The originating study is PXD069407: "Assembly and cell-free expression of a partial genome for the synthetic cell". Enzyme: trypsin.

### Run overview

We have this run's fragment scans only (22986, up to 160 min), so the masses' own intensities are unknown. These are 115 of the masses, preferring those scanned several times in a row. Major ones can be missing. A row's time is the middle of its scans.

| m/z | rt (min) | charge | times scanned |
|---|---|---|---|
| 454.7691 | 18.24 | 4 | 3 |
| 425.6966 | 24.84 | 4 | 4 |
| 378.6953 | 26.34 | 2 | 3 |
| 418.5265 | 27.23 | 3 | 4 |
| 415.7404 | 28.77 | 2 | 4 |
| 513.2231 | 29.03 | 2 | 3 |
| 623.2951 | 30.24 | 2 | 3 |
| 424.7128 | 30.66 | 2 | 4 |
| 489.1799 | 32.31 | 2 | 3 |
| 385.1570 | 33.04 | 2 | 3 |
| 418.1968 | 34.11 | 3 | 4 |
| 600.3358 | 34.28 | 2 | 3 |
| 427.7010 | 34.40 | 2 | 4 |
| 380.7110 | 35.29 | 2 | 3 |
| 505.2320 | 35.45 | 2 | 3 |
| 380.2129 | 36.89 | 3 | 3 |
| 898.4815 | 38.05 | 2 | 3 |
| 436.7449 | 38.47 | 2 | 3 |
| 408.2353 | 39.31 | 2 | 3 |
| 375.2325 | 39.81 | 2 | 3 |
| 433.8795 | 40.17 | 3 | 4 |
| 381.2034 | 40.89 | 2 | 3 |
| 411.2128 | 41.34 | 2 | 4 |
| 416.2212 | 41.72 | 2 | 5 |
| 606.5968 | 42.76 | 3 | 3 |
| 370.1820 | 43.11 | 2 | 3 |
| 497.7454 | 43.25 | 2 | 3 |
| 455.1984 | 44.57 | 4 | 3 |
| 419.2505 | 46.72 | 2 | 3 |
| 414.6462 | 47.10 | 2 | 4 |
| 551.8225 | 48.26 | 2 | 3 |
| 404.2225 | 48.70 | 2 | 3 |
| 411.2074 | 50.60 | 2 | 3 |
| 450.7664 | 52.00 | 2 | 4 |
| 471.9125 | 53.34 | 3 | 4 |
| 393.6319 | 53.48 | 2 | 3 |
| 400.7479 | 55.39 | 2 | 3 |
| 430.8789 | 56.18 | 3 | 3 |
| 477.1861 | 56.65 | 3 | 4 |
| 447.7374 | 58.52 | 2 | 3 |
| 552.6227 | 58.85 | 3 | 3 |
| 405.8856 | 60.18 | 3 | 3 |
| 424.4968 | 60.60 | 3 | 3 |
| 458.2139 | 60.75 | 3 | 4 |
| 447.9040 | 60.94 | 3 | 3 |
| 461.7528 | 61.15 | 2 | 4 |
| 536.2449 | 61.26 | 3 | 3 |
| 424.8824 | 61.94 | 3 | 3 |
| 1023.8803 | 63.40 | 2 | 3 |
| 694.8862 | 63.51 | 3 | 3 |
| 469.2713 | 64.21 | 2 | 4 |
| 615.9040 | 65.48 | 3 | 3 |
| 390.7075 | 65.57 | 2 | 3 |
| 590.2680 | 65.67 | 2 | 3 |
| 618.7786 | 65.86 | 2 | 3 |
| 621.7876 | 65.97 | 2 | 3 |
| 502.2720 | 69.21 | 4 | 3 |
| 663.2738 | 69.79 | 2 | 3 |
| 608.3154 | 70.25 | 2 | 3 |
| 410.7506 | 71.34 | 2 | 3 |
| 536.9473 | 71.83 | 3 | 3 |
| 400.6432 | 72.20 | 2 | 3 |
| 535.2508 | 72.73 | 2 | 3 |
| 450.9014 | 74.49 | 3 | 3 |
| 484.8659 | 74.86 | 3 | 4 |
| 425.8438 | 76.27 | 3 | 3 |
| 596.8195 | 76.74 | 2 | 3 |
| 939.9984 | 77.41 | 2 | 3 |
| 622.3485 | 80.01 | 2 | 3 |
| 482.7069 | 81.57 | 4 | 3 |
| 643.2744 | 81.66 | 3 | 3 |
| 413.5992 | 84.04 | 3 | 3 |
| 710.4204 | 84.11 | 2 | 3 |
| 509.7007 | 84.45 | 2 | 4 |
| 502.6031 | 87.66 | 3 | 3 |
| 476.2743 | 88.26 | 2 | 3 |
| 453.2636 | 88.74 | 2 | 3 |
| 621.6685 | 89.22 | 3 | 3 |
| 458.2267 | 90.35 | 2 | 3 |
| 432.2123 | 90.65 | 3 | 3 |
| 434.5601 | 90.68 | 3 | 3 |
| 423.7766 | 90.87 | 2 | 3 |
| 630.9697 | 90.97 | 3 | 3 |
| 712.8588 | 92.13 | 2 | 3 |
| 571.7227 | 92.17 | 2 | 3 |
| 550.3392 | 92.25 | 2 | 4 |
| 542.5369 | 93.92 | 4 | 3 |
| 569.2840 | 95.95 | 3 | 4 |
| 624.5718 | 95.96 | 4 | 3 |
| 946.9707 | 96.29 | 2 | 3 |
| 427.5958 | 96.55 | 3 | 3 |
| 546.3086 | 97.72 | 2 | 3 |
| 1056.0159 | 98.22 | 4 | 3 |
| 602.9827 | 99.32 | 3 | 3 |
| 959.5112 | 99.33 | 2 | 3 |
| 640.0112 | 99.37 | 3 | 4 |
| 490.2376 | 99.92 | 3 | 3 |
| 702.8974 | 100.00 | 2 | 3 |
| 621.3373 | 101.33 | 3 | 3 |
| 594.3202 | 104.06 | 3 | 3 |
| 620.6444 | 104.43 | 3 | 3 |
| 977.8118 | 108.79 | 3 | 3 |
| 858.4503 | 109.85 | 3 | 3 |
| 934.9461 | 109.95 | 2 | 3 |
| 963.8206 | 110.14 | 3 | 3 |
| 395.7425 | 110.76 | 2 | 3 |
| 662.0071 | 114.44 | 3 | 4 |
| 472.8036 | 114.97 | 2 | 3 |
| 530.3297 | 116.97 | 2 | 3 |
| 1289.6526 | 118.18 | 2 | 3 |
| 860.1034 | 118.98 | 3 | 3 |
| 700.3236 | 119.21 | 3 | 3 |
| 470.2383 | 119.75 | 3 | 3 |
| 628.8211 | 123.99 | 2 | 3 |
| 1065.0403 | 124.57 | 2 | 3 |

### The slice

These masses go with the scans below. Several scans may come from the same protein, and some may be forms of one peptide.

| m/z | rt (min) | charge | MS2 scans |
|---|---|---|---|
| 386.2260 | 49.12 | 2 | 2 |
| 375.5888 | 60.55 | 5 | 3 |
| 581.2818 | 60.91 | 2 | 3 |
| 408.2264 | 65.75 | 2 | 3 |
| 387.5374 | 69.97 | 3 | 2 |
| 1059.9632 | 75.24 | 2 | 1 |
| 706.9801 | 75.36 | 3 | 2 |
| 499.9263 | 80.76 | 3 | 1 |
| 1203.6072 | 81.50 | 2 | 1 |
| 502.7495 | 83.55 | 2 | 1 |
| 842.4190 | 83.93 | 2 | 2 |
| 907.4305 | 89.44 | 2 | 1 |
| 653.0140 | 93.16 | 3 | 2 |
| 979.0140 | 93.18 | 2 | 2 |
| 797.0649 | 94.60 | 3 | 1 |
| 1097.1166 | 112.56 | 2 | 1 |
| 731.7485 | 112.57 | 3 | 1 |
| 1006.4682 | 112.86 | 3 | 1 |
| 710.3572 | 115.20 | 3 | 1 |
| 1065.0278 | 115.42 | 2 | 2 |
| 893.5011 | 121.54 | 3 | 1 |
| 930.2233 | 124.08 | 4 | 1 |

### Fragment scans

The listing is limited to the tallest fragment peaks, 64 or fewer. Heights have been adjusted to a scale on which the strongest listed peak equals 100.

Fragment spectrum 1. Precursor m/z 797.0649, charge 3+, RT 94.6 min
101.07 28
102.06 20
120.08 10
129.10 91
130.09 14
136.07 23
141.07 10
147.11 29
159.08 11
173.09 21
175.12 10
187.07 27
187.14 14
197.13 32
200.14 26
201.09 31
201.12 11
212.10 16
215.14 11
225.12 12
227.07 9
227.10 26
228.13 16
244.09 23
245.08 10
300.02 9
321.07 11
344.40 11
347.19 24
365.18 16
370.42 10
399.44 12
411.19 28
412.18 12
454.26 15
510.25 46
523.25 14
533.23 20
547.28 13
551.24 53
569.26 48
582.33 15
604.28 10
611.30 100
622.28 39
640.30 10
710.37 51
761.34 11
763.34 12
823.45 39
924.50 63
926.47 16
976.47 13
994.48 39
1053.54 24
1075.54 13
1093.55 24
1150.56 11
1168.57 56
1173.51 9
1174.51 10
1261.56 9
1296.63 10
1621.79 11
Matches:
- [Gln->pyro-Glu]-QLADGTAKPEVQDETLVTYAEK (confidence 0.99)
From: Methionyl-tRNA formyltransferase (fmt, P23882, Escherichia coli)
Peak assignments: 101.07 -> immonium Q, 102.06 -> immonium E, 129.10 -> y1-H2O, 130.09 -> y1-NH3, 136.07 -> immonium Y, 141.07 -> GT-H2O internal, 147.11 -> y1, 159.08 -> GT internal, 173.09 -> TA internal, 187.07 -> AD internal, 187.14 -> TL-CO internal, 197.13 -> a2, 200.14 -> AK internal, 201.09 -> AE internal, 201.12 -> VT internal, 215.14 -> TL internal, 225.12 -> b2, 227.07 -> DE-H2O internal, 227.10 -> PE internal, 228.13 -> VQ internal, 244.09 -> QD internal, 245.08 -> DE internal, 347.19 -> y3, 411.19 -> b4, 454.26 -> KPEV internal, 510.25 -> y4, 547.28 -> b11++, 551.24 -> b6-H2O, 569.26 -> b6, 611.30 -> y5, 622.28 -> b7-H2O, 710.37 -> y6, 823.45 -> y7, 924.50 -> y8, 976.47 -> b10-H2O, 994.48 -> b10, 1053.54 -> y9, 1075.54 -> b11-H2O, 1093.55 -> b11, 1150.56 -> y10-H2O, 1168.57 -> y10, 1296.63 -> y11, 1621.79 -> y14

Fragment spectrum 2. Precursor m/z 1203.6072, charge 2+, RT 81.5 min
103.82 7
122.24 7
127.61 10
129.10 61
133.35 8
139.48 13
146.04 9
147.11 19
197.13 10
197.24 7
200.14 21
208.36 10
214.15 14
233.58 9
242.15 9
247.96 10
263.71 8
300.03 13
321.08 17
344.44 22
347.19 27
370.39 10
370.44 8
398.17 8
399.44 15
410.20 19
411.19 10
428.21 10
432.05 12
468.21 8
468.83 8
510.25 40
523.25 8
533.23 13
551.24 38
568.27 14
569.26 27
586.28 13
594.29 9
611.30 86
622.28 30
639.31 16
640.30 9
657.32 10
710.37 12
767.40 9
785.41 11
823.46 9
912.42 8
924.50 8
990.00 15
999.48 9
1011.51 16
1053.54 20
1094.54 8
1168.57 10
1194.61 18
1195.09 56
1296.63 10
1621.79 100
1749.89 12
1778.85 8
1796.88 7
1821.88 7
Relative to scan 1, this peptide measures about 17.03 Da heavier. The peaks in common include scan 1's y5, y6, y7, y8, y9, y10, y11 and y14. Moved by the same mass: scan 1's b2 to 242.15, b4 to 428.21, b6 to 586.28, b10 to 1011.51.
Matches:
- QLADGTAKPEVQDETLVTYAEK (confidence 0.99)
From: Methionyl-tRNA formyltransferase (fmt, P23882, Escherichia coli)
Peak assignments: 129.10 -> y1-H2O, 147.11 -> y1, 200.14 -> AK internal, 214.15 -> a2, 242.15 -> b2, 347.19 -> y3, 410.20 -> b4-H2O, 411.19 -> b4-NH3, 428.21 -> b4, 468.21 -> b5-NH3, 510.25 -> y4, 568.27 -> b6-H2O, 569.26 -> b6-NH3, 586.28 -> b6, 611.30 -> y5, 639.31 -> b7-H2O, 640.30 -> b7-NH3, 657.32 -> b7, 710.37 -> y6, 767.40 -> b8-H2O, 785.41 -> b8, 823.46 -> y7, 924.50 -> y8, 990.00 -> y18++, 1011.51 -> b10, 1053.54 -> y9, 1168.57 -> y10, 1194.61 -> prec-H2O++, 1195.09 -> prec-NH3++, 1296.63 -> y11, 1621.79 -> y14, 1749.89 -> y15

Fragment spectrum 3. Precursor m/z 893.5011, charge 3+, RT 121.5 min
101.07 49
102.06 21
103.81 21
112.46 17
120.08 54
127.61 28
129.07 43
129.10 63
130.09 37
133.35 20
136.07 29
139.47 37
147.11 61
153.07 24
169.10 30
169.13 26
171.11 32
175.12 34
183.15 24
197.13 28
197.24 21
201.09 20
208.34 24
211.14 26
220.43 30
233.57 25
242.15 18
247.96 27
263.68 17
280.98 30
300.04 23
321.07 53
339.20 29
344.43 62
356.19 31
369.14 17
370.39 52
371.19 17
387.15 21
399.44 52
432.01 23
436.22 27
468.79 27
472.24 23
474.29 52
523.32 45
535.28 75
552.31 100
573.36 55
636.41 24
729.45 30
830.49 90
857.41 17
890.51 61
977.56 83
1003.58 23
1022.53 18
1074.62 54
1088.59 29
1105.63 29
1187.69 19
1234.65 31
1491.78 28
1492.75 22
Matches:
- LGANPVPLQLAIGAEEQFTGVVDLVK (confidence 0.75)
Peak assignments: 101.07 -> immonium Q, 102.06 -> immonium E, 120.08 -> immonium F, 129.07 -> GA internal, 129.10 -> y1-H2O, 130.09 -> y1-NH3, 147.11 -> y1, 169.13 -> PV-CO internal, 171.11 -> b2, 183.15 -> PL-CO internal, 197.13 -> PV internal, 201.09 -> AE internal, 211.14 -> PL internal, 242.15 -> b3, 339.20 -> PLQ internal, 356.19 -> b4, 369.14 -> EEQ-H2O internal, 371.19 -> IGAE internal, 387.15 -> EEQ internal, 436.22 -> b5-NH3, 474.29 -> y4, 523.32 -> PLQLA internal, 535.28 -> b6-NH3, 552.31 -> b6, 573.36 -> y5, 636.41 -> PLQLAI internal, 729.45 -> y7, 830.49 -> y8, 890.51 -> b9, 977.56 -> y9, 1003.58 -> b10, 1074.62 -> b11, 1088.59 -> y10-NH3, 1105.63 -> y10, 1234.65 -> y11, 1491.78 -> y14

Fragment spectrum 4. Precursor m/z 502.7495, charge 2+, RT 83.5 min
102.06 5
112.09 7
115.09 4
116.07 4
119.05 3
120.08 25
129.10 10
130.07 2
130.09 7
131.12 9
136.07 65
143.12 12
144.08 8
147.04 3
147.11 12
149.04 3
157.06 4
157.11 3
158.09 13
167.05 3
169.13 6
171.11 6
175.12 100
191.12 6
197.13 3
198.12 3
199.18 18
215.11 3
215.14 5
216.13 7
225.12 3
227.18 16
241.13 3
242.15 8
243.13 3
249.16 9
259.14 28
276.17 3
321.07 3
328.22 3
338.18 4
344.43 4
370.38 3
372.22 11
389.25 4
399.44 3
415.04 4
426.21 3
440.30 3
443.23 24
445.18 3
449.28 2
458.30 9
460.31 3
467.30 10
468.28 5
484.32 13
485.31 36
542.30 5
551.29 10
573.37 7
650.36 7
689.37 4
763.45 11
Matches:
- EWFVPGNR (confidence 0.95)
From: Methionyl-tRNA formyltransferase (fmt, P23882, Escherichia coli)
Peak assignments: 102.06 -> a1, 112.09 -> immonium R-NH3, 120.08 -> immonium F, 157.11 -> y1-H2O, 158.09 -> y1-NH3, 175.12 -> y1, 426.21 -> y4-NH3, 443.23 -> y4, 445.18 -> b3-H2O, 542.30 -> y5, 689.37 -> y6

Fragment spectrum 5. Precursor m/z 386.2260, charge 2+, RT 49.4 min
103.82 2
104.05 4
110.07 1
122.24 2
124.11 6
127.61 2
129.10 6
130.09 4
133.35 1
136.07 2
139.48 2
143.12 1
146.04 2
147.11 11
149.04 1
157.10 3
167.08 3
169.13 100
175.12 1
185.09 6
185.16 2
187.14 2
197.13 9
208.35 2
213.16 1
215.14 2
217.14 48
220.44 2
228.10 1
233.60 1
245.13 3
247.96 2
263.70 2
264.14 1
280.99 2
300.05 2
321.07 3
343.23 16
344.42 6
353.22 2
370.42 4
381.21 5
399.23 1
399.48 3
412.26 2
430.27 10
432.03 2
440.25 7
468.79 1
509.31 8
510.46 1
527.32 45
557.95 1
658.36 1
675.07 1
Matches:
- LMPSPVK (confidence 0.99)
From: Methionyl-tRNA formyltransferase (fmt, P23882, Escherichia coli)
Peak assignments: 104.05 -> immonium M, 129.10 -> y1-H2O, 130.09 -> y1-NH3, 147.11 -> y1, 157.10 -> PS-CO internal, 167.08 -> PS-H2O internal, 169.13 -> PV-CO internal, 185.09 -> PS internal, 197.13 -> PV internal, 217.14 -> a2, 245.13 -> b2, 343.23 -> y3, 381.21 -> PSPV internal, 412.26 -> y4-H2O, 430.27 -> y4, 509.31 -> y5-H2O, 527.32 -> y5, 658.36 -> y6

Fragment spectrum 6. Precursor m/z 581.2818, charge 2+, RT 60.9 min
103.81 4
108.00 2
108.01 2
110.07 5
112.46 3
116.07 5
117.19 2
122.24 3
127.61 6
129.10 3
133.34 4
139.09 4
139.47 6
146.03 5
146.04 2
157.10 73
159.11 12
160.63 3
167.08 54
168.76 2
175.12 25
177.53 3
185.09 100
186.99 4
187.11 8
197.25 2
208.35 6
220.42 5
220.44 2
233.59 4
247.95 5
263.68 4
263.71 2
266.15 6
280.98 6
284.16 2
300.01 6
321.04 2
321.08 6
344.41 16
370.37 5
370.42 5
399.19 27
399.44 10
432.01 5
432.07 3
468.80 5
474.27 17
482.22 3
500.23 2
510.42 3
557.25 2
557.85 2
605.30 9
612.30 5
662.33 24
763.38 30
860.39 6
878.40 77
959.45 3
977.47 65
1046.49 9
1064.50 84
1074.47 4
Matches: unknown

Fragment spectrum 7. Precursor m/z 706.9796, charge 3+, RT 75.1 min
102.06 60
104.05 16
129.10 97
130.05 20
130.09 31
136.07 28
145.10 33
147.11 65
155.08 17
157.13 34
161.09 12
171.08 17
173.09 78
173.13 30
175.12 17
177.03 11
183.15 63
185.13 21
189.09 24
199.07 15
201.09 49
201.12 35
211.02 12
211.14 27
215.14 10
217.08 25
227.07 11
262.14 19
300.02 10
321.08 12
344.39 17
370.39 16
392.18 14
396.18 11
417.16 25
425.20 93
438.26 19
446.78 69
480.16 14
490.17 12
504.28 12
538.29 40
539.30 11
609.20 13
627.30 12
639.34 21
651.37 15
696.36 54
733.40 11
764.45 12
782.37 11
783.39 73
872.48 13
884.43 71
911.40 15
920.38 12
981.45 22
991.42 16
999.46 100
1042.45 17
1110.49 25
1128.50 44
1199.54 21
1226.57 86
Matches:
- LSC[Glutathione]PITAEDTSGTLYDK (confidence 0.90)
From: Methionyl-tRNA formyltransferase (fmt, P23882, Escherichia coli)
Peak assignments: 102.06 -> immonium E, 129.10 -> y1-H2O, 130.09 -> y1-NH3, 136.07 -> immonium Y, 145.10 -> TA-CO internal, 147.11 -> y1, 155.08 -> TA-H2O internal, 161.09 -> TS-CO internal, 171.08 -> TS-H2O internal, 173.09 -> TA internal, 173.13 -> a2, 183.15 -> PI-CO internal, 189.09 -> TS internal, 199.07 -> DT-H2O internal, 201.09 -> AE internal, 201.12 -> b2, 211.14 -> PI internal, 215.14 -> IT internal, 217.08 -> DT internal, 262.14 -> y2, 392.18 -> LYD internal, 417.16 -> TAED internal, 425.20 -> y3, 538.29 -> y4, 609.20 -> b3, 627.30 -> PITAED internal, 639.34 -> y5, 696.36 -> y6, 783.39 -> y7, 884.43 -> y8, 920.38 -> b6, 981.45 -> y9-H2O, 991.42 -> b7, 999.46 -> y9, 1110.49 -> y10-H2O, 1128.50 -> y10, 1199.54 -> y11

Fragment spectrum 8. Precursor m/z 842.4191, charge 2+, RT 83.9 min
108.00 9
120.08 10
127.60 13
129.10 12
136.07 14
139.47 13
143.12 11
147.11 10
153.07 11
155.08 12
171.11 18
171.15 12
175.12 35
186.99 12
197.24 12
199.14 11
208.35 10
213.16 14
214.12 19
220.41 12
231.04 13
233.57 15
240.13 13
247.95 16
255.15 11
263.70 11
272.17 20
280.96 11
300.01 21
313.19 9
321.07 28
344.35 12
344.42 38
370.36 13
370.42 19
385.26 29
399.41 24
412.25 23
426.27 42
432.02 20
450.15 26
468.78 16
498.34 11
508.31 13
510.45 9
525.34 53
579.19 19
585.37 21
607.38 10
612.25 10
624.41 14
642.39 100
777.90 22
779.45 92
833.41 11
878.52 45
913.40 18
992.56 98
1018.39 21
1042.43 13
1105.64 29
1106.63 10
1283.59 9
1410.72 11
Matches:
- LGC[Glutathione]INVHGSLLPR (confidence 0.90)
From: Methionyl-tRNA formyltransferase (fmt, P23882, Escherichia coli)
Peak assignments: 143.12 -> a2, 171.11 -> b2, 175.12 -> y1, 214.12 -> NV internal, 255.15 -> y2-NH3, 272.17 -> y2, 313.19 -> y6-NH3++, 385.26 -> y3, 498.34 -> y4, 579.19 -> b3, 585.37 -> y5, 642.39 -> y6, 779.45 -> y7, 833.41 -> prec-H2O++, 878.52 -> y8, 992.56 -> y9, 1042.43 -> b7, 1105.64 -> y10

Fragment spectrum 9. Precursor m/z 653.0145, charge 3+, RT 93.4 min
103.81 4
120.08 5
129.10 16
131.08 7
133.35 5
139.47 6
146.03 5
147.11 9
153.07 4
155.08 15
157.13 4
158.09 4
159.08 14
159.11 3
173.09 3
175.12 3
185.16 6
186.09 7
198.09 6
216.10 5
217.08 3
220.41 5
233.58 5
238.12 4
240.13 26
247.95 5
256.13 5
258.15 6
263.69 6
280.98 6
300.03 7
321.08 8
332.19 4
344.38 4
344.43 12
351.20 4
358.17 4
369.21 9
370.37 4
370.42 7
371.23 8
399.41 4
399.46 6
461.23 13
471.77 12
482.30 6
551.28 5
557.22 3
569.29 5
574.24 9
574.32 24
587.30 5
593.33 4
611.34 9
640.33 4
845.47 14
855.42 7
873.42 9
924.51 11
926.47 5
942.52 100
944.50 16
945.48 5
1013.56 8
Matches:
- ASVIDTATNAAPGTILEANK (confidence 0.99)
From: Methionyl-tRNA formyltransferase (fmt, P23882, Escherichia coli)
Peak assignments: 129.10 -> y1-H2O, 131.08 -> y2++, 147.11 -> y1, 155.08 -> PG internal, 158.09 -> NA-CO internal, 159.08 -> b2, 173.09 -> TA internal, 186.09 -> NA internal, 198.09 -> TN-H2O internal, 216.10 -> TN internal, 217.08 -> DT internal, 238.12 -> PGT-H2O internal, 240.13 -> b3-H2O, 256.13 -> PGT internal, 258.15 -> b3, 332.19 -> y3, 358.17 -> ATNA internal, 369.21 -> PGTI internal, 371.23 -> b4, 461.23 -> y4, 471.77 -> y9++, 482.30 -> PGTIL internal, 569.29 -> b6-H2O, 574.32 -> y5, 587.30 -> b6, 611.34 -> PGTILE internal, 640.33 -> b7-H2O, 845.47 -> y8, 855.42 -> b9-H2O, 873.42 -> b9, 924.51 -> y9-H2O, 942.52 -> y9, 1013.56 -> y10

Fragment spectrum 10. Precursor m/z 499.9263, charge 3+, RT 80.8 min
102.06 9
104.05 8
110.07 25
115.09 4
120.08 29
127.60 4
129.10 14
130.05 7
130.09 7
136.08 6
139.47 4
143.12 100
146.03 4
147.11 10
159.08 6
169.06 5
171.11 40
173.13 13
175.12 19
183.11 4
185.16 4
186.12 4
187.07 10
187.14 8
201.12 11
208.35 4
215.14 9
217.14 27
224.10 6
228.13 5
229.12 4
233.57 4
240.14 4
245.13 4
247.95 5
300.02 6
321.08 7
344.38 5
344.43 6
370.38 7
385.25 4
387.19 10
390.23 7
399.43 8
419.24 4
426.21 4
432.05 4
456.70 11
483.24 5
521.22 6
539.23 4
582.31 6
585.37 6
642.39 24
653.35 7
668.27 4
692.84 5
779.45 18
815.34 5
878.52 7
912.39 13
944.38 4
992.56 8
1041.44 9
Against scan 8, this peptide measures about 186.07 Da lighter. Recurring here: scan 8's b2, y1, y3, y5, y6, y7, y8 and y9.
Matches:
- LGC[Cysteinyl]INVHGSLLPR (confidence 0.90)
From: Methionyl-tRNA formyltransferase (fmt, P23882, Escherichia coli)
Peak assignments: 110.07 -> immonium H, 143.12 -> a2, 171.11 -> b2, 173.13 -> SL-CO internal, 175.12 -> y1, 183.11 -> SL-H2O internal, 201.12 -> SL internal, 228.13 -> IN internal, 385.25 -> y3, 390.23 -> y7++, 585.37 -> y5, 642.39 -> y6, 692.84 -> y12++, 779.45 -> y7, 878.52 -> y8, 992.56 -> y9

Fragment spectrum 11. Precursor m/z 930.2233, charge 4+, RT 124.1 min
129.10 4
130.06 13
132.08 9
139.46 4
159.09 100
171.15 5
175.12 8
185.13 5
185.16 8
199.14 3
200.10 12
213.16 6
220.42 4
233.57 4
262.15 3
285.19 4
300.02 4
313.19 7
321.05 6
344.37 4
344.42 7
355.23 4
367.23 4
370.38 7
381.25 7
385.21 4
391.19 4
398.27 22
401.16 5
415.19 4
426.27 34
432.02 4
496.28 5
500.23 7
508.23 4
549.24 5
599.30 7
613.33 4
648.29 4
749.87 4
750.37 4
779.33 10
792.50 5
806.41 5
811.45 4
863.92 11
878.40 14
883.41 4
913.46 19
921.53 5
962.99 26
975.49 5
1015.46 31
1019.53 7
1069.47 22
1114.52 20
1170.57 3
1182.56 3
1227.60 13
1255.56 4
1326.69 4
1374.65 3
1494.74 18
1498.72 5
Matches:
- AAGLLPLGVEGENSADWIVVDLGDVIVHVMQEESR (confidence 0.99)
From: Ribosomal silencing factor RsfS (rsfS, P0AAT6, Escherichia coli)
Peak assignments: 159.09 -> immonium W, 171.15 -> VV-CO internal, 175.12 -> y1, 185.16 -> IV-CO internal, 199.14 -> VV internal, 200.10 -> b3, 213.16 -> IV internal, 262.15 -> y2, 285.19 -> a4, 313.19 -> b4, 355.23 -> AGLL internal, 367.23 -> PLGV internal, 381.25 -> GLLP internal, 385.21 -> VDLG internal, 391.19 -> y3, 398.27 -> a5, 401.16 -> DLGD internal, 415.19 -> DWI internal, 426.27 -> b5, 496.28 -> PLGVE internal, 508.23 -> y8++, 648.29 -> y5, 749.87 -> y13++, 750.37 -> y13++ M+1, 779.33 -> y6, 792.50 -> b9, 806.41 -> y14++, 863.92 -> y15++, 878.40 -> y7, 913.46 -> y16++, 921.53 -> b10, 962.99 -> y17++, 1015.46 -> y8, 1019.53 -> y18++, 1114.52 -> y9, 1227.60 -> y10, 1326.69 -> y11, 1494.74 -> b16, 1498.72 -> y13

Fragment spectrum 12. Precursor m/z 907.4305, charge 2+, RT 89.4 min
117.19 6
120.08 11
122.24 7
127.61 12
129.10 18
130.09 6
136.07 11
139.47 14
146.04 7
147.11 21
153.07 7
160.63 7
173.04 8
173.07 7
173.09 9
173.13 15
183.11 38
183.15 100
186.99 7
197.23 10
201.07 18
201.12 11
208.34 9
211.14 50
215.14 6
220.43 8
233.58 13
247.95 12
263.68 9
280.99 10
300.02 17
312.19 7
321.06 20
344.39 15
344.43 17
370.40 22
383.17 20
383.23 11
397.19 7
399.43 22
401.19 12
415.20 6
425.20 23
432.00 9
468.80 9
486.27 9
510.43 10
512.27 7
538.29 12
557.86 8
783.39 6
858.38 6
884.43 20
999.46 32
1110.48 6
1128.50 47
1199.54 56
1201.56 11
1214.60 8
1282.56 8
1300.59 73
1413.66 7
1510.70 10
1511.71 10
Relative to scan 7, the neutral mass is about 305.07 Da lighter. The peaks in common include scan 7's y1, y3, y4, y7, y8, y9, y10 and y11.
Matches:
- LSCPITAEDTSGTLYDK (confidence 0.98)
From: Methionyl-tRNA formyltransferase (fmt, P23882, Escherichia coli)
Peak assignments: 129.10 -> y1-H2O, 130.09 -> y1-NH3, 136.07 -> immonium Y, 147.11 -> y1, 173.07 -> CP-CO internal, 173.09 -> TA internal, 173.13 -> a2, 183.11 -> b2-H2O, 183.15 -> PI-CO internal, 201.07 -> CP internal, 201.12 -> b2, 211.14 -> PI internal, 215.14 -> IT internal, 312.19 -> PIT internal, 383.17 -> b4-H2O, 383.23 -> PITA internal, 401.19 -> b4, 415.20 -> CPIT internal, 425.20 -> y3, 512.27 -> PITAE internal, 538.29 -> y4, 783.39 -> y7, 884.43 -> y8, 999.46 -> y9, 1110.48 -> y10-H2O, 1128.50 -> y10, 1199.54 -> y11, 1282.56 -> y12-H2O, 1300.59 -> y12, 1413.66 -> y13

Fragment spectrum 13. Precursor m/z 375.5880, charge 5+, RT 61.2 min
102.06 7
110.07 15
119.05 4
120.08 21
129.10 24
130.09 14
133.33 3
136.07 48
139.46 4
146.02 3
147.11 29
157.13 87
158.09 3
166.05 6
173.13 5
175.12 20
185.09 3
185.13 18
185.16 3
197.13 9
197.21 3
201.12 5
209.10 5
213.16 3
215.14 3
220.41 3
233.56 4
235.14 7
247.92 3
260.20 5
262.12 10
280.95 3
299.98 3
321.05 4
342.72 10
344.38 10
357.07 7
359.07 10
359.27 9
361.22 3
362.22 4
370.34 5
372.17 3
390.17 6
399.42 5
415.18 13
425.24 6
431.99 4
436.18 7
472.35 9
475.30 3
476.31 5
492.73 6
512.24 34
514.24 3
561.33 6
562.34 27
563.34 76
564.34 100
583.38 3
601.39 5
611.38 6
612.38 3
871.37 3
Matches: no reliable match

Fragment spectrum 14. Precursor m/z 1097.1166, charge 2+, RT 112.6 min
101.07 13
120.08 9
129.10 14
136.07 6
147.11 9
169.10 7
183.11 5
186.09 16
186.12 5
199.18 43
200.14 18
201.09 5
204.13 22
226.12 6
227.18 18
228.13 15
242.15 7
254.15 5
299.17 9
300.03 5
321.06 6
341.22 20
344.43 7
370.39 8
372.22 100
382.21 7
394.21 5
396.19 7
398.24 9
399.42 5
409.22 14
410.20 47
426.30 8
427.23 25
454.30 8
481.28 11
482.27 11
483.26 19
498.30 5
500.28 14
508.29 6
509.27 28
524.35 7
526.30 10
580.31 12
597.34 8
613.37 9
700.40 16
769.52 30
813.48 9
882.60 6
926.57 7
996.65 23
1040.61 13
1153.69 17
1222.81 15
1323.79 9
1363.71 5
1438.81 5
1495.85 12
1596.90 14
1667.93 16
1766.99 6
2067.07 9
Matches:
- QGIQVATGDGILNLLSLQPAGK (confidence 0.99)
From: Methionyl-tRNA formyltransferase (fmt, P23882, Escherichia coli)
Peak assignments: 101.07 -> a1, 129.10 -> y1-H2O, 147.11 -> y1, 169.10 -> PA internal, 186.09 -> b2, 186.12 -> y2-H2O, 199.18 -> IL-CO internal, 200.14 -> QV-CO internal, 204.13 -> y2, 226.12 -> QP internal, 227.18 -> IL internal, 228.13 -> QV internal, 242.15 -> IQ internal, 299.17 -> b3, 341.22 -> IQV internal, 372.22 -> y4, 398.24 -> GIQV internal, 409.22 -> b4-H2O, 410.20 -> b4-NH3, 427.23 -> b4, 454.30 -> ILNL internal, 483.26 -> y5-NH3, 500.28 -> y5, 508.29 -> b5-H2O, 509.27 -> b5-NH3, 526.30 -> b5, 580.31 -> b6-NH3, 597.34 -> b6, 613.37 -> y6, 700.40 -> y7, 813.48 -> y8, 926.57 -> y9, 1040.61 -> y10, 1153.69 -> y11, 1323.79 -> y13, 1363.71 -> b14-NH3, 1495.85 -> y15, 1596.90 -> y16, 1667.93 -> y17, 1766.99 -> y18

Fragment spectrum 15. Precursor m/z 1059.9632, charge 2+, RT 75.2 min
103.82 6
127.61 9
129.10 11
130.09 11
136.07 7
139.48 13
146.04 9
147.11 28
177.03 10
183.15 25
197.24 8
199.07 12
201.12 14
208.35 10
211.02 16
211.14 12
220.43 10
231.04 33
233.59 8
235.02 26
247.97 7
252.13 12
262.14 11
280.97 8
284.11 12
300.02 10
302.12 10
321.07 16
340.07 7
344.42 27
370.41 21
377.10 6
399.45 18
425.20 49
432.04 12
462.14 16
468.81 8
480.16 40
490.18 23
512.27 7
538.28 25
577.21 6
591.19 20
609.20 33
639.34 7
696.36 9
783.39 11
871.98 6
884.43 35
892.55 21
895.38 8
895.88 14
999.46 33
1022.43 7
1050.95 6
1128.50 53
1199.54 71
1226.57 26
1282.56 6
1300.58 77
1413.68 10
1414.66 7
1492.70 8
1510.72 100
Same neutral mass as scan 7, in a different charge state and at about the same time. Shared peaks include scan 7's y4, y5, y6, y7, y8, y9, y10 and y11.
Matches:
- LSC[Glutathione]PITAEDTSGTLYDK (confidence 0.90)
From: Methionyl-tRNA formyltransferase (fmt, P23882, Escherichia coli)
Peak assignments: 129.10 -> y1-H2O, 130.09 -> y1-NH3, 136.07 -> immonium Y, 147.11 -> y1, 183.15 -> PI-CO internal, 201.12 -> b2, 211.14 -> PI internal, 262.14 -> y2, 425.20 -> y3, 512.27 -> PITAE internal, 538.28 -> y4, 591.19 -> b3-H2O, 609.20 -> b3, 639.34 -> y5, 696.36 -> y6, 783.39 -> y7, 884.43 -> y8, 999.46 -> y9, 1050.95 -> prec-H2O++, 1128.50 -> y10, 1199.54 -> y11, 1300.58 -> y12, 1413.68 -> y13, 1492.70 -> y14-H2O, 1510.72 -> y14

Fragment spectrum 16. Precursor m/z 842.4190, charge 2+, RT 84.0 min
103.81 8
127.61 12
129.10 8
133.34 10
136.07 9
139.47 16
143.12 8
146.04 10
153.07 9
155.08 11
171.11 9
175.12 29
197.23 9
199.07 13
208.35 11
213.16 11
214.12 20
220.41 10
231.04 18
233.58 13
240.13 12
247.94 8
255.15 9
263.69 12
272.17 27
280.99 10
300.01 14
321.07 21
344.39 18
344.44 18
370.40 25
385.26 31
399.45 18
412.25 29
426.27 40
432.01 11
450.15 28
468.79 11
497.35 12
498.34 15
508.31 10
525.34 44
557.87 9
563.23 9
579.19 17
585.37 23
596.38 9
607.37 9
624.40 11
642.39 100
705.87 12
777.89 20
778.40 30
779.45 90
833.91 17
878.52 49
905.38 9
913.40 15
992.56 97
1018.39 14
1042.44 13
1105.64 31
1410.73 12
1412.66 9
Same precursor as scan 8 and at about the same time. Recurring here: that scan's y3, y4, y5, y6, y7, y8, y9 and y10.
Matches:
- LGC[Glutathione]INVHGSLLPR (confidence 0.90)
From: Methionyl-tRNA formyltransferase (fmt, P23882, Escherichia coli)
Peak assignments: 143.12 -> a2, 171.11 -> b2, 175.12 -> y1, 214.12 -> NV internal, 255.15 -> y2-NH3, 272.17 -> y2, 385.26 -> y3, 498.34 -> y4, 579.19 -> b3, 585.37 -> y5, 642.39 -> y6, 779.45 -> y7, 833.91 -> prec-NH3++, 878.52 -> y8, 905.38 -> b6, 992.56 -> y9, 1042.44 -> b7, 1105.64 -> y10, 1412.66 -> b11

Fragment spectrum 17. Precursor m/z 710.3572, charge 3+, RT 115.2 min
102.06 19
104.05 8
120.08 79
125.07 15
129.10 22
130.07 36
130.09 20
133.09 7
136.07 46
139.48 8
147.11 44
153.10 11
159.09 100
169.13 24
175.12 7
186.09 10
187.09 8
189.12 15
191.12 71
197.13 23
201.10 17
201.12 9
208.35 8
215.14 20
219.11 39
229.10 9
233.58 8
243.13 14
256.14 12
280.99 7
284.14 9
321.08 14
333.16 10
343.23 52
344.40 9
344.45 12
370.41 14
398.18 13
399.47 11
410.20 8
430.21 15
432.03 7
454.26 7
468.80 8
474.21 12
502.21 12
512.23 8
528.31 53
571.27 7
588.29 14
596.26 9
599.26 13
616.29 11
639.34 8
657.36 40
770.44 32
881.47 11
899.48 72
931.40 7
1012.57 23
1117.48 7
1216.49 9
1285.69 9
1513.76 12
Matches:
- AFNPWPMSWLEIEGQPVK (confidence 0.99)
From: Methionyl-tRNA formyltransferase (fmt, P23882, Escherichia coli)
Peak assignments: 102.06 -> immonium E, 104.05 -> immonium M, 120.08 -> immonium F, 129.10 -> y1-H2O, 130.09 -> y1-NH3, 147.11 -> y1, 159.09 -> immonium W, 169.13 -> PV-CO internal, 186.09 -> GQ internal, 191.12 -> a2, 197.13 -> PV internal, 201.10 -> b2-H2O, 215.14 -> LE-CO internal, 219.11 -> b2, 229.10 -> PM internal, 243.13 -> LE internal, 256.14 -> y5-NH3++, 284.14 -> PW internal, 333.16 -> b3, 343.23 -> y3, 398.18 -> NPW internal, 430.21 -> b4, 454.26 -> y4-NH3, 502.21 -> WPMS internal, 512.23 -> PWPM internal, 528.31 -> y5, 588.29 -> a5, 599.26 -> b5-NH3, 616.29 -> b5, 639.34 -> y6-H2O, 657.36 -> y6, 770.44 -> y7, 881.47 -> y8-H2O, 899.48 -> y8, 931.40 -> b8, 1012.57 -> y9, 1117.48 -> b9, 1285.69 -> y11, 1513.76 -> y13

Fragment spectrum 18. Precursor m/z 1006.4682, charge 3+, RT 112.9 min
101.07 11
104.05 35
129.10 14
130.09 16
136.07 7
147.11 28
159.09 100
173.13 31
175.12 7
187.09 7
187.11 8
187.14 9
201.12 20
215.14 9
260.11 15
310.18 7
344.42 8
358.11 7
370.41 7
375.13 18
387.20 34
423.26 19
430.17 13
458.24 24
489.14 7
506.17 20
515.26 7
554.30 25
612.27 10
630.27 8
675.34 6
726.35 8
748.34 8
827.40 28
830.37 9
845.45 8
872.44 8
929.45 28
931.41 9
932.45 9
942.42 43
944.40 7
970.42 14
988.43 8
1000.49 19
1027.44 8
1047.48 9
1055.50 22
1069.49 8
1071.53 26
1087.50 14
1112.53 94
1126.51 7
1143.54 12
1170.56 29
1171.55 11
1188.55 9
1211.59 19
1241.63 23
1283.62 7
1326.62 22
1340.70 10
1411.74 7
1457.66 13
Matches:
- SLWAGDAETGVTIMQMDVGLDTGDMLYK (confidence 0.99)
From: Methionyl-tRNA formyltransferase (fmt, P23882, Escherichia coli)
Peak assignments: 101.07 -> immonium Q, 104.05 -> immonium M, 129.10 -> y1-H2O, 130.09 -> y1-NH3, 136.07 -> immonium Y, 147.11 -> y1, 159.09 -> immonium W, 173.13 -> a2, 187.14 -> TI-CO internal, 201.12 -> b2, 215.14 -> TI internal, 260.11 -> MQ internal, 310.18 -> y2, 375.13 -> QMD internal, 387.20 -> b3, 423.26 -> y3, 430.17 -> WAGD internal, 458.24 -> b4, 506.17 -> MQMD internal, 515.26 -> b5, 554.30 -> y4, 612.27 -> b6-H2O, 726.35 -> y6, 827.40 -> y7, 830.37 -> b8, 931.41 -> b9, 942.42 -> y8, 970.42 -> b10-H2O, 988.43 -> b10, 1055.50 -> y9, 1069.49 -> b11-H2O, 1087.50 -> b11, 1112.53 -> y10, 1188.55 -> b12, 1211.59 -> y11, 1283.62 -> b13-H2O, 1326.62 -> y12, 1457.66 -> y13

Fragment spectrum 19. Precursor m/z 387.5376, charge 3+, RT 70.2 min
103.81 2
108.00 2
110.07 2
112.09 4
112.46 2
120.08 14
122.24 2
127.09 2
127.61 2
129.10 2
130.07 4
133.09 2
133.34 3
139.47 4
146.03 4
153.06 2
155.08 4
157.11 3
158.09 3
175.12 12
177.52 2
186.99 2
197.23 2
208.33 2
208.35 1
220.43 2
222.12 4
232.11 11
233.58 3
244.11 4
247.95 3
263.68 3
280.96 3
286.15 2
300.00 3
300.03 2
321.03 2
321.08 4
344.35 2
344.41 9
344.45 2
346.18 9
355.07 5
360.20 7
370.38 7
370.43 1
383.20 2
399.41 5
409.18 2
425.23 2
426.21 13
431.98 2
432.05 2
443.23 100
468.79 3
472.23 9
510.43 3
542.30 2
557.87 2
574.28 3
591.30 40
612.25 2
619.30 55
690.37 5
Relative to scan 4, this peptide measures about 156.11 Da heavier. Shared peaks include that scan's y1, y4 and y5.
Matches:
- REWFVPGNR (confidence 0.99)
From: Methionyl-tRNA formyltransferase (fmt, P23882, Escherichia coli)
Peak assignments: 112.09 -> immonium R-NH3, 120.08 -> immonium F, 127.09 -> PG-CO internal, 155.08 -> PG internal, 157.11 -> y1-H2O, 158.09 -> y1-NH3, 175.12 -> y1, 222.12 -> y4++, 286.15 -> b2, 346.18 -> y3, 425.23 -> y4-H2O, 426.21 -> y4-NH3, 443.23 -> y4, 472.23 -> b3, 542.30 -> y5, 591.30 -> a4, 619.30 -> b4

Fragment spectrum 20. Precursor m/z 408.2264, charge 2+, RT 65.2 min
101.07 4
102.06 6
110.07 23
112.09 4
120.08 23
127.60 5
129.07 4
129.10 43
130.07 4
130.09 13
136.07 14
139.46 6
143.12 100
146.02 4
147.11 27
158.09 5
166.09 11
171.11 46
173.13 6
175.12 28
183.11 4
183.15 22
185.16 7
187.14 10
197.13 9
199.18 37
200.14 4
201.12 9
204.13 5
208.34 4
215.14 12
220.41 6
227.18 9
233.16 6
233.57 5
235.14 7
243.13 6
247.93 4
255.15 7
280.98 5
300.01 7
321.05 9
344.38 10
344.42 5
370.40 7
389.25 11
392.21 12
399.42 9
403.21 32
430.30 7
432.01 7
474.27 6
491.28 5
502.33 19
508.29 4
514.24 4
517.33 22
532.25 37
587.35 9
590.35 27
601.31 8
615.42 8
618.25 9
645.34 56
Matches:
- AVLEMPR (confidence 0.95)
From: Methionyl-tRNA formyltransferase (fmt, P23882, Escherichia coli)
Peak assignments: 102.06 -> immonium E, 112.09 -> immonium R-NH3, 143.12 -> a2, 158.09 -> y1-NH3, 171.11 -> b2, 175.12 -> y1, 255.15 -> y2-NH3, 403.21 -> y3, 514.24 -> y4-H2O, 532.25 -> y4, 645.34 -> y5

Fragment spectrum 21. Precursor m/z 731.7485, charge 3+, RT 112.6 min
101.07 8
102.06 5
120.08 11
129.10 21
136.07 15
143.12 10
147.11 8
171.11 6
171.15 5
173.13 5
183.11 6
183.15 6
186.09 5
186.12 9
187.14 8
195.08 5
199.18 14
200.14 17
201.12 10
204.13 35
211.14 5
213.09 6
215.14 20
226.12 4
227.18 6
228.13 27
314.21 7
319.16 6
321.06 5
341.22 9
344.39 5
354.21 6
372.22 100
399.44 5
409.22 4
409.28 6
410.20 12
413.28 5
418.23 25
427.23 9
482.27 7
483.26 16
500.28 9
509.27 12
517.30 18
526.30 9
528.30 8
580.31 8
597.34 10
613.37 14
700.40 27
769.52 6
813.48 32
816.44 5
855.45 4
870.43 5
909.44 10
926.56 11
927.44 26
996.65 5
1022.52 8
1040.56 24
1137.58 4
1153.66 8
Same neutral mass as scan 14, in a different charge state and at about the same time. Recurring here: that scan's y1, y2, y4, y5, y6, y7, y8 and y9.
Matches:
- QGIQVATGDGILNLLSLQPAGK (confidence 0.99)
From: Methionyl-tRNA formyltransferase (fmt, P23882, Escherichia coli)
Peak assignments: 101.07 -> a1, 129.10 -> y1-H2O, 143.12 -> GI-CO internal, 147.11 -> y1, 171.11 -> GI internal, 173.13 -> LS-CO internal, 183.11 -> LS-H2O internal, 186.09 -> b2, 186.12 -> y2-H2O, 199.18 -> IL-CO internal, 200.14 -> QV-CO internal, 201.12 -> LS internal, 204.13 -> y2, 226.12 -> QP internal, 227.18 -> IL internal, 228.13 -> QV internal, 314.21 -> LLS internal, 341.22 -> IQV internal, 354.21 -> y4-H2O, 372.22 -> y4, 409.22 -> b4-H2O, 427.23 -> b4, 483.26 -> y5-NH3, 500.28 -> y5, 509.27 -> b5-NH3, 526.30 -> b5, 580.31 -> b6-NH3, 597.34 -> b6, 613.37 -> y6, 700.40 -> y7, 813.48 -> y8, 870.43 -> b9, 909.44 -> b10-H2O, 926.56 -> y9, 1022.52 -> b11-H2O

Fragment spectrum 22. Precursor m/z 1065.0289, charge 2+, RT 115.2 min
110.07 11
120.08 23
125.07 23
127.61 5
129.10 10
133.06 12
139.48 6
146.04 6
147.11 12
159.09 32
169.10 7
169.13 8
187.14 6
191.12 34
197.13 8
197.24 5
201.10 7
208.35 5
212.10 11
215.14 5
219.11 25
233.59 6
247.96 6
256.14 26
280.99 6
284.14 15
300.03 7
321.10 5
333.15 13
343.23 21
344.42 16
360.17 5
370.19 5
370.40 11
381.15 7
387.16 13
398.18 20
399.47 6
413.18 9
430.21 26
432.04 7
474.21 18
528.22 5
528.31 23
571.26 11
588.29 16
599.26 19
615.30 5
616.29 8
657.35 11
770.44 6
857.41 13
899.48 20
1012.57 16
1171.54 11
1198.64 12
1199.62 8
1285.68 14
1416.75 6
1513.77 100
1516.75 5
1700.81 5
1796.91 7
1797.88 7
Same neutral mass as scan 17, in a different charge state and at about the same time. The peaks in common include that scan's y3, y5, y6, y7, y8, y9, y11 and y13.
Matches:
- AFNPWPMSWLEIEGQPVK (confidence 0.99)
From: Methionyl-tRNA formyltransferase (fmt, P23882, Escherichia coli)
Peak assignments: 120.08 -> immonium F, 129.10 -> y1-H2O, 147.11 -> y1, 159.09 -> immonium W, 169.13 -> PV-CO internal, 191.12 -> a2, 197.13 -> PV internal, 201.10 -> b2-H2O, 212.10 -> NP internal, 219.11 -> b2, 256.14 -> PW-CO internal, 284.14 -> PW internal, 333.15 -> b3, 343.23 -> y3, 398.18 -> NPW internal, 413.18 -> b4-NH3, 430.21 -> b4, 528.31 -> y5, 588.29 -> a5, 599.26 -> b5-NH3, 615.30 -> PMSWL internal, 616.29 -> b5, 657.35 -> y6, 770.44 -> y7, 899.48 -> y8, 1012.57 -> y9, 1198.64 -> y10, 1285.68 -> y11, 1513.77 -> y13, 1796.91 -> y15

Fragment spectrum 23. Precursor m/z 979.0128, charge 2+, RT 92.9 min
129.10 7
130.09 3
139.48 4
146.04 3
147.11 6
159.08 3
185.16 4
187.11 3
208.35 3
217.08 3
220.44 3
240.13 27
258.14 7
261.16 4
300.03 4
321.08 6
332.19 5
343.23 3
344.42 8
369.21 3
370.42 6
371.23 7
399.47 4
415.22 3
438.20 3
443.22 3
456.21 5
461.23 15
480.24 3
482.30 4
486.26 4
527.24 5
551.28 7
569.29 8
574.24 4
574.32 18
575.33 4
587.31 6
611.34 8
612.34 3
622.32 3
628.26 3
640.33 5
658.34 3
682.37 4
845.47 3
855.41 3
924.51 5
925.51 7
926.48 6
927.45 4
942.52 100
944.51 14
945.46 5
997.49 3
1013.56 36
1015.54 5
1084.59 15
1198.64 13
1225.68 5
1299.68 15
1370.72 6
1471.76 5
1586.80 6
Same neutral mass as scan 9, at another charge and at about the same time. Shared peaks include scan 9's b6, y1, y3, y4, y5, y8, y9 and y10.
Matches:
- ASVIDTATNAAPGTILEANK (confidence 0.99)
From: Methionyl-tRNA formyltransferase (fmt, P23882, Escherichia coli)
Peak assignments: 129.10 -> y1-H2O, 130.09 -> y1-NH3, 147.11 -> y1, 159.08 -> b2, 187.11 -> SV internal, 217.08 -> DT internal, 240.13 -> b3-H2O, 258.14 -> b3, 261.16 -> y2, 332.19 -> y3, 343.23 -> a4, 369.21 -> PGTI internal, 371.23 -> b4, 443.22 -> y4-H2O, 461.23 -> y4, 486.26 -> b5, 569.29 -> b6-H2O, 574.32 -> y5, 587.31 -> b6, 611.34 -> PGTILE internal, 640.33 -> b7-H2O, 658.34 -> b7, 845.47 -> y8, 855.41 -> b9-H2O, 924.51 -> y9-H2O, 925.51 -> y9-NH3, 927.45 -> b10-NH3, 942.52 -> y9, 997.49 -> b11-H2O, 1013.56 -> y10, 1084.59 -> y11, 1198.64 -> y12, 1299.68 -> y13, 1370.72 -> y14, 1471.76 -> y15, 1586.80 -> y16

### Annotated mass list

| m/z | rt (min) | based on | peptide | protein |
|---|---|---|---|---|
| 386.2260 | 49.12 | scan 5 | LMPSPVK | fmt |
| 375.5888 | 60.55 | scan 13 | unknown | - |
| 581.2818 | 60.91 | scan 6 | unknown | - |
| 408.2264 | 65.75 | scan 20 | AVLEMPR | fmt |
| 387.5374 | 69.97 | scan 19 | REWFVPGNR | fmt |
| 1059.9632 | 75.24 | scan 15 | LSC[Glutathione]PITAEDTSGTLYDK | fmt |
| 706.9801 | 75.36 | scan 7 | LSC[Glutathione]PITAEDTSGTLYDK | fmt |
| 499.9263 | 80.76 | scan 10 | LGC[Cysteinyl]INVHGSLLPR | fmt |
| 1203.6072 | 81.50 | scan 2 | QLADGTAKPEVQDETLVTYAEK | fmt |
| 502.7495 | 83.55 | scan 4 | EWFVPGNR | fmt |
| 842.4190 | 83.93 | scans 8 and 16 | LGC[Glutathione]INVHGSLLPR | fmt |
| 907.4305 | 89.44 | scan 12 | LSCPITAEDTSGTLYDK | fmt |
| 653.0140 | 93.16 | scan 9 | ASVIDTATNAAPGTILEANK | fmt |
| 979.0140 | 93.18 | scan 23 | ASVIDTATNAAPGTILEANK | fmt |
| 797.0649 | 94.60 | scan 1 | [Gln->pyro-Glu]-QLADGTAKPEVQDETLVTYAEK | fmt |
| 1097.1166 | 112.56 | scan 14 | QGIQVATGDGILNLLSLQPAGK | fmt |
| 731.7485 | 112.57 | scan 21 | QGIQVATGDGILNLLSLQPAGK | fmt |
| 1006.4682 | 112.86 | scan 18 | SLWAGDAETGVTIMQMDVGLDTGDMLYK | fmt |
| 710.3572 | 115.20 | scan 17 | AFNPWPMSWLEIEGQPVK | fmt |
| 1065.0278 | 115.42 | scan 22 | AFNPWPMSWLEIEGQPVK | fmt |
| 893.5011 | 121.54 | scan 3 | LGANPVPLQLAIGAEEQFTGVVDLVK (uncertain) | - |
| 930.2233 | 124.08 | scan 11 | AAGLLPLGVEGENSADWIVVDLGDVIVHVMQEESR | rsfS |

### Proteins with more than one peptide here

- Scans 1, 2, 4, 5, 7, 8, 9, 10, 12, 14, 15, 16, 17, 18, 19, 20, 21, 22 and 23: 11 peptides of Methionyl-tRNA formyltransferase (fmt, P23882, Escherichia coli). These scans cover residues 47-53, 98-117, 127-171, 186-207, 230-247, 251-292 and 305-313 of its 315 residues.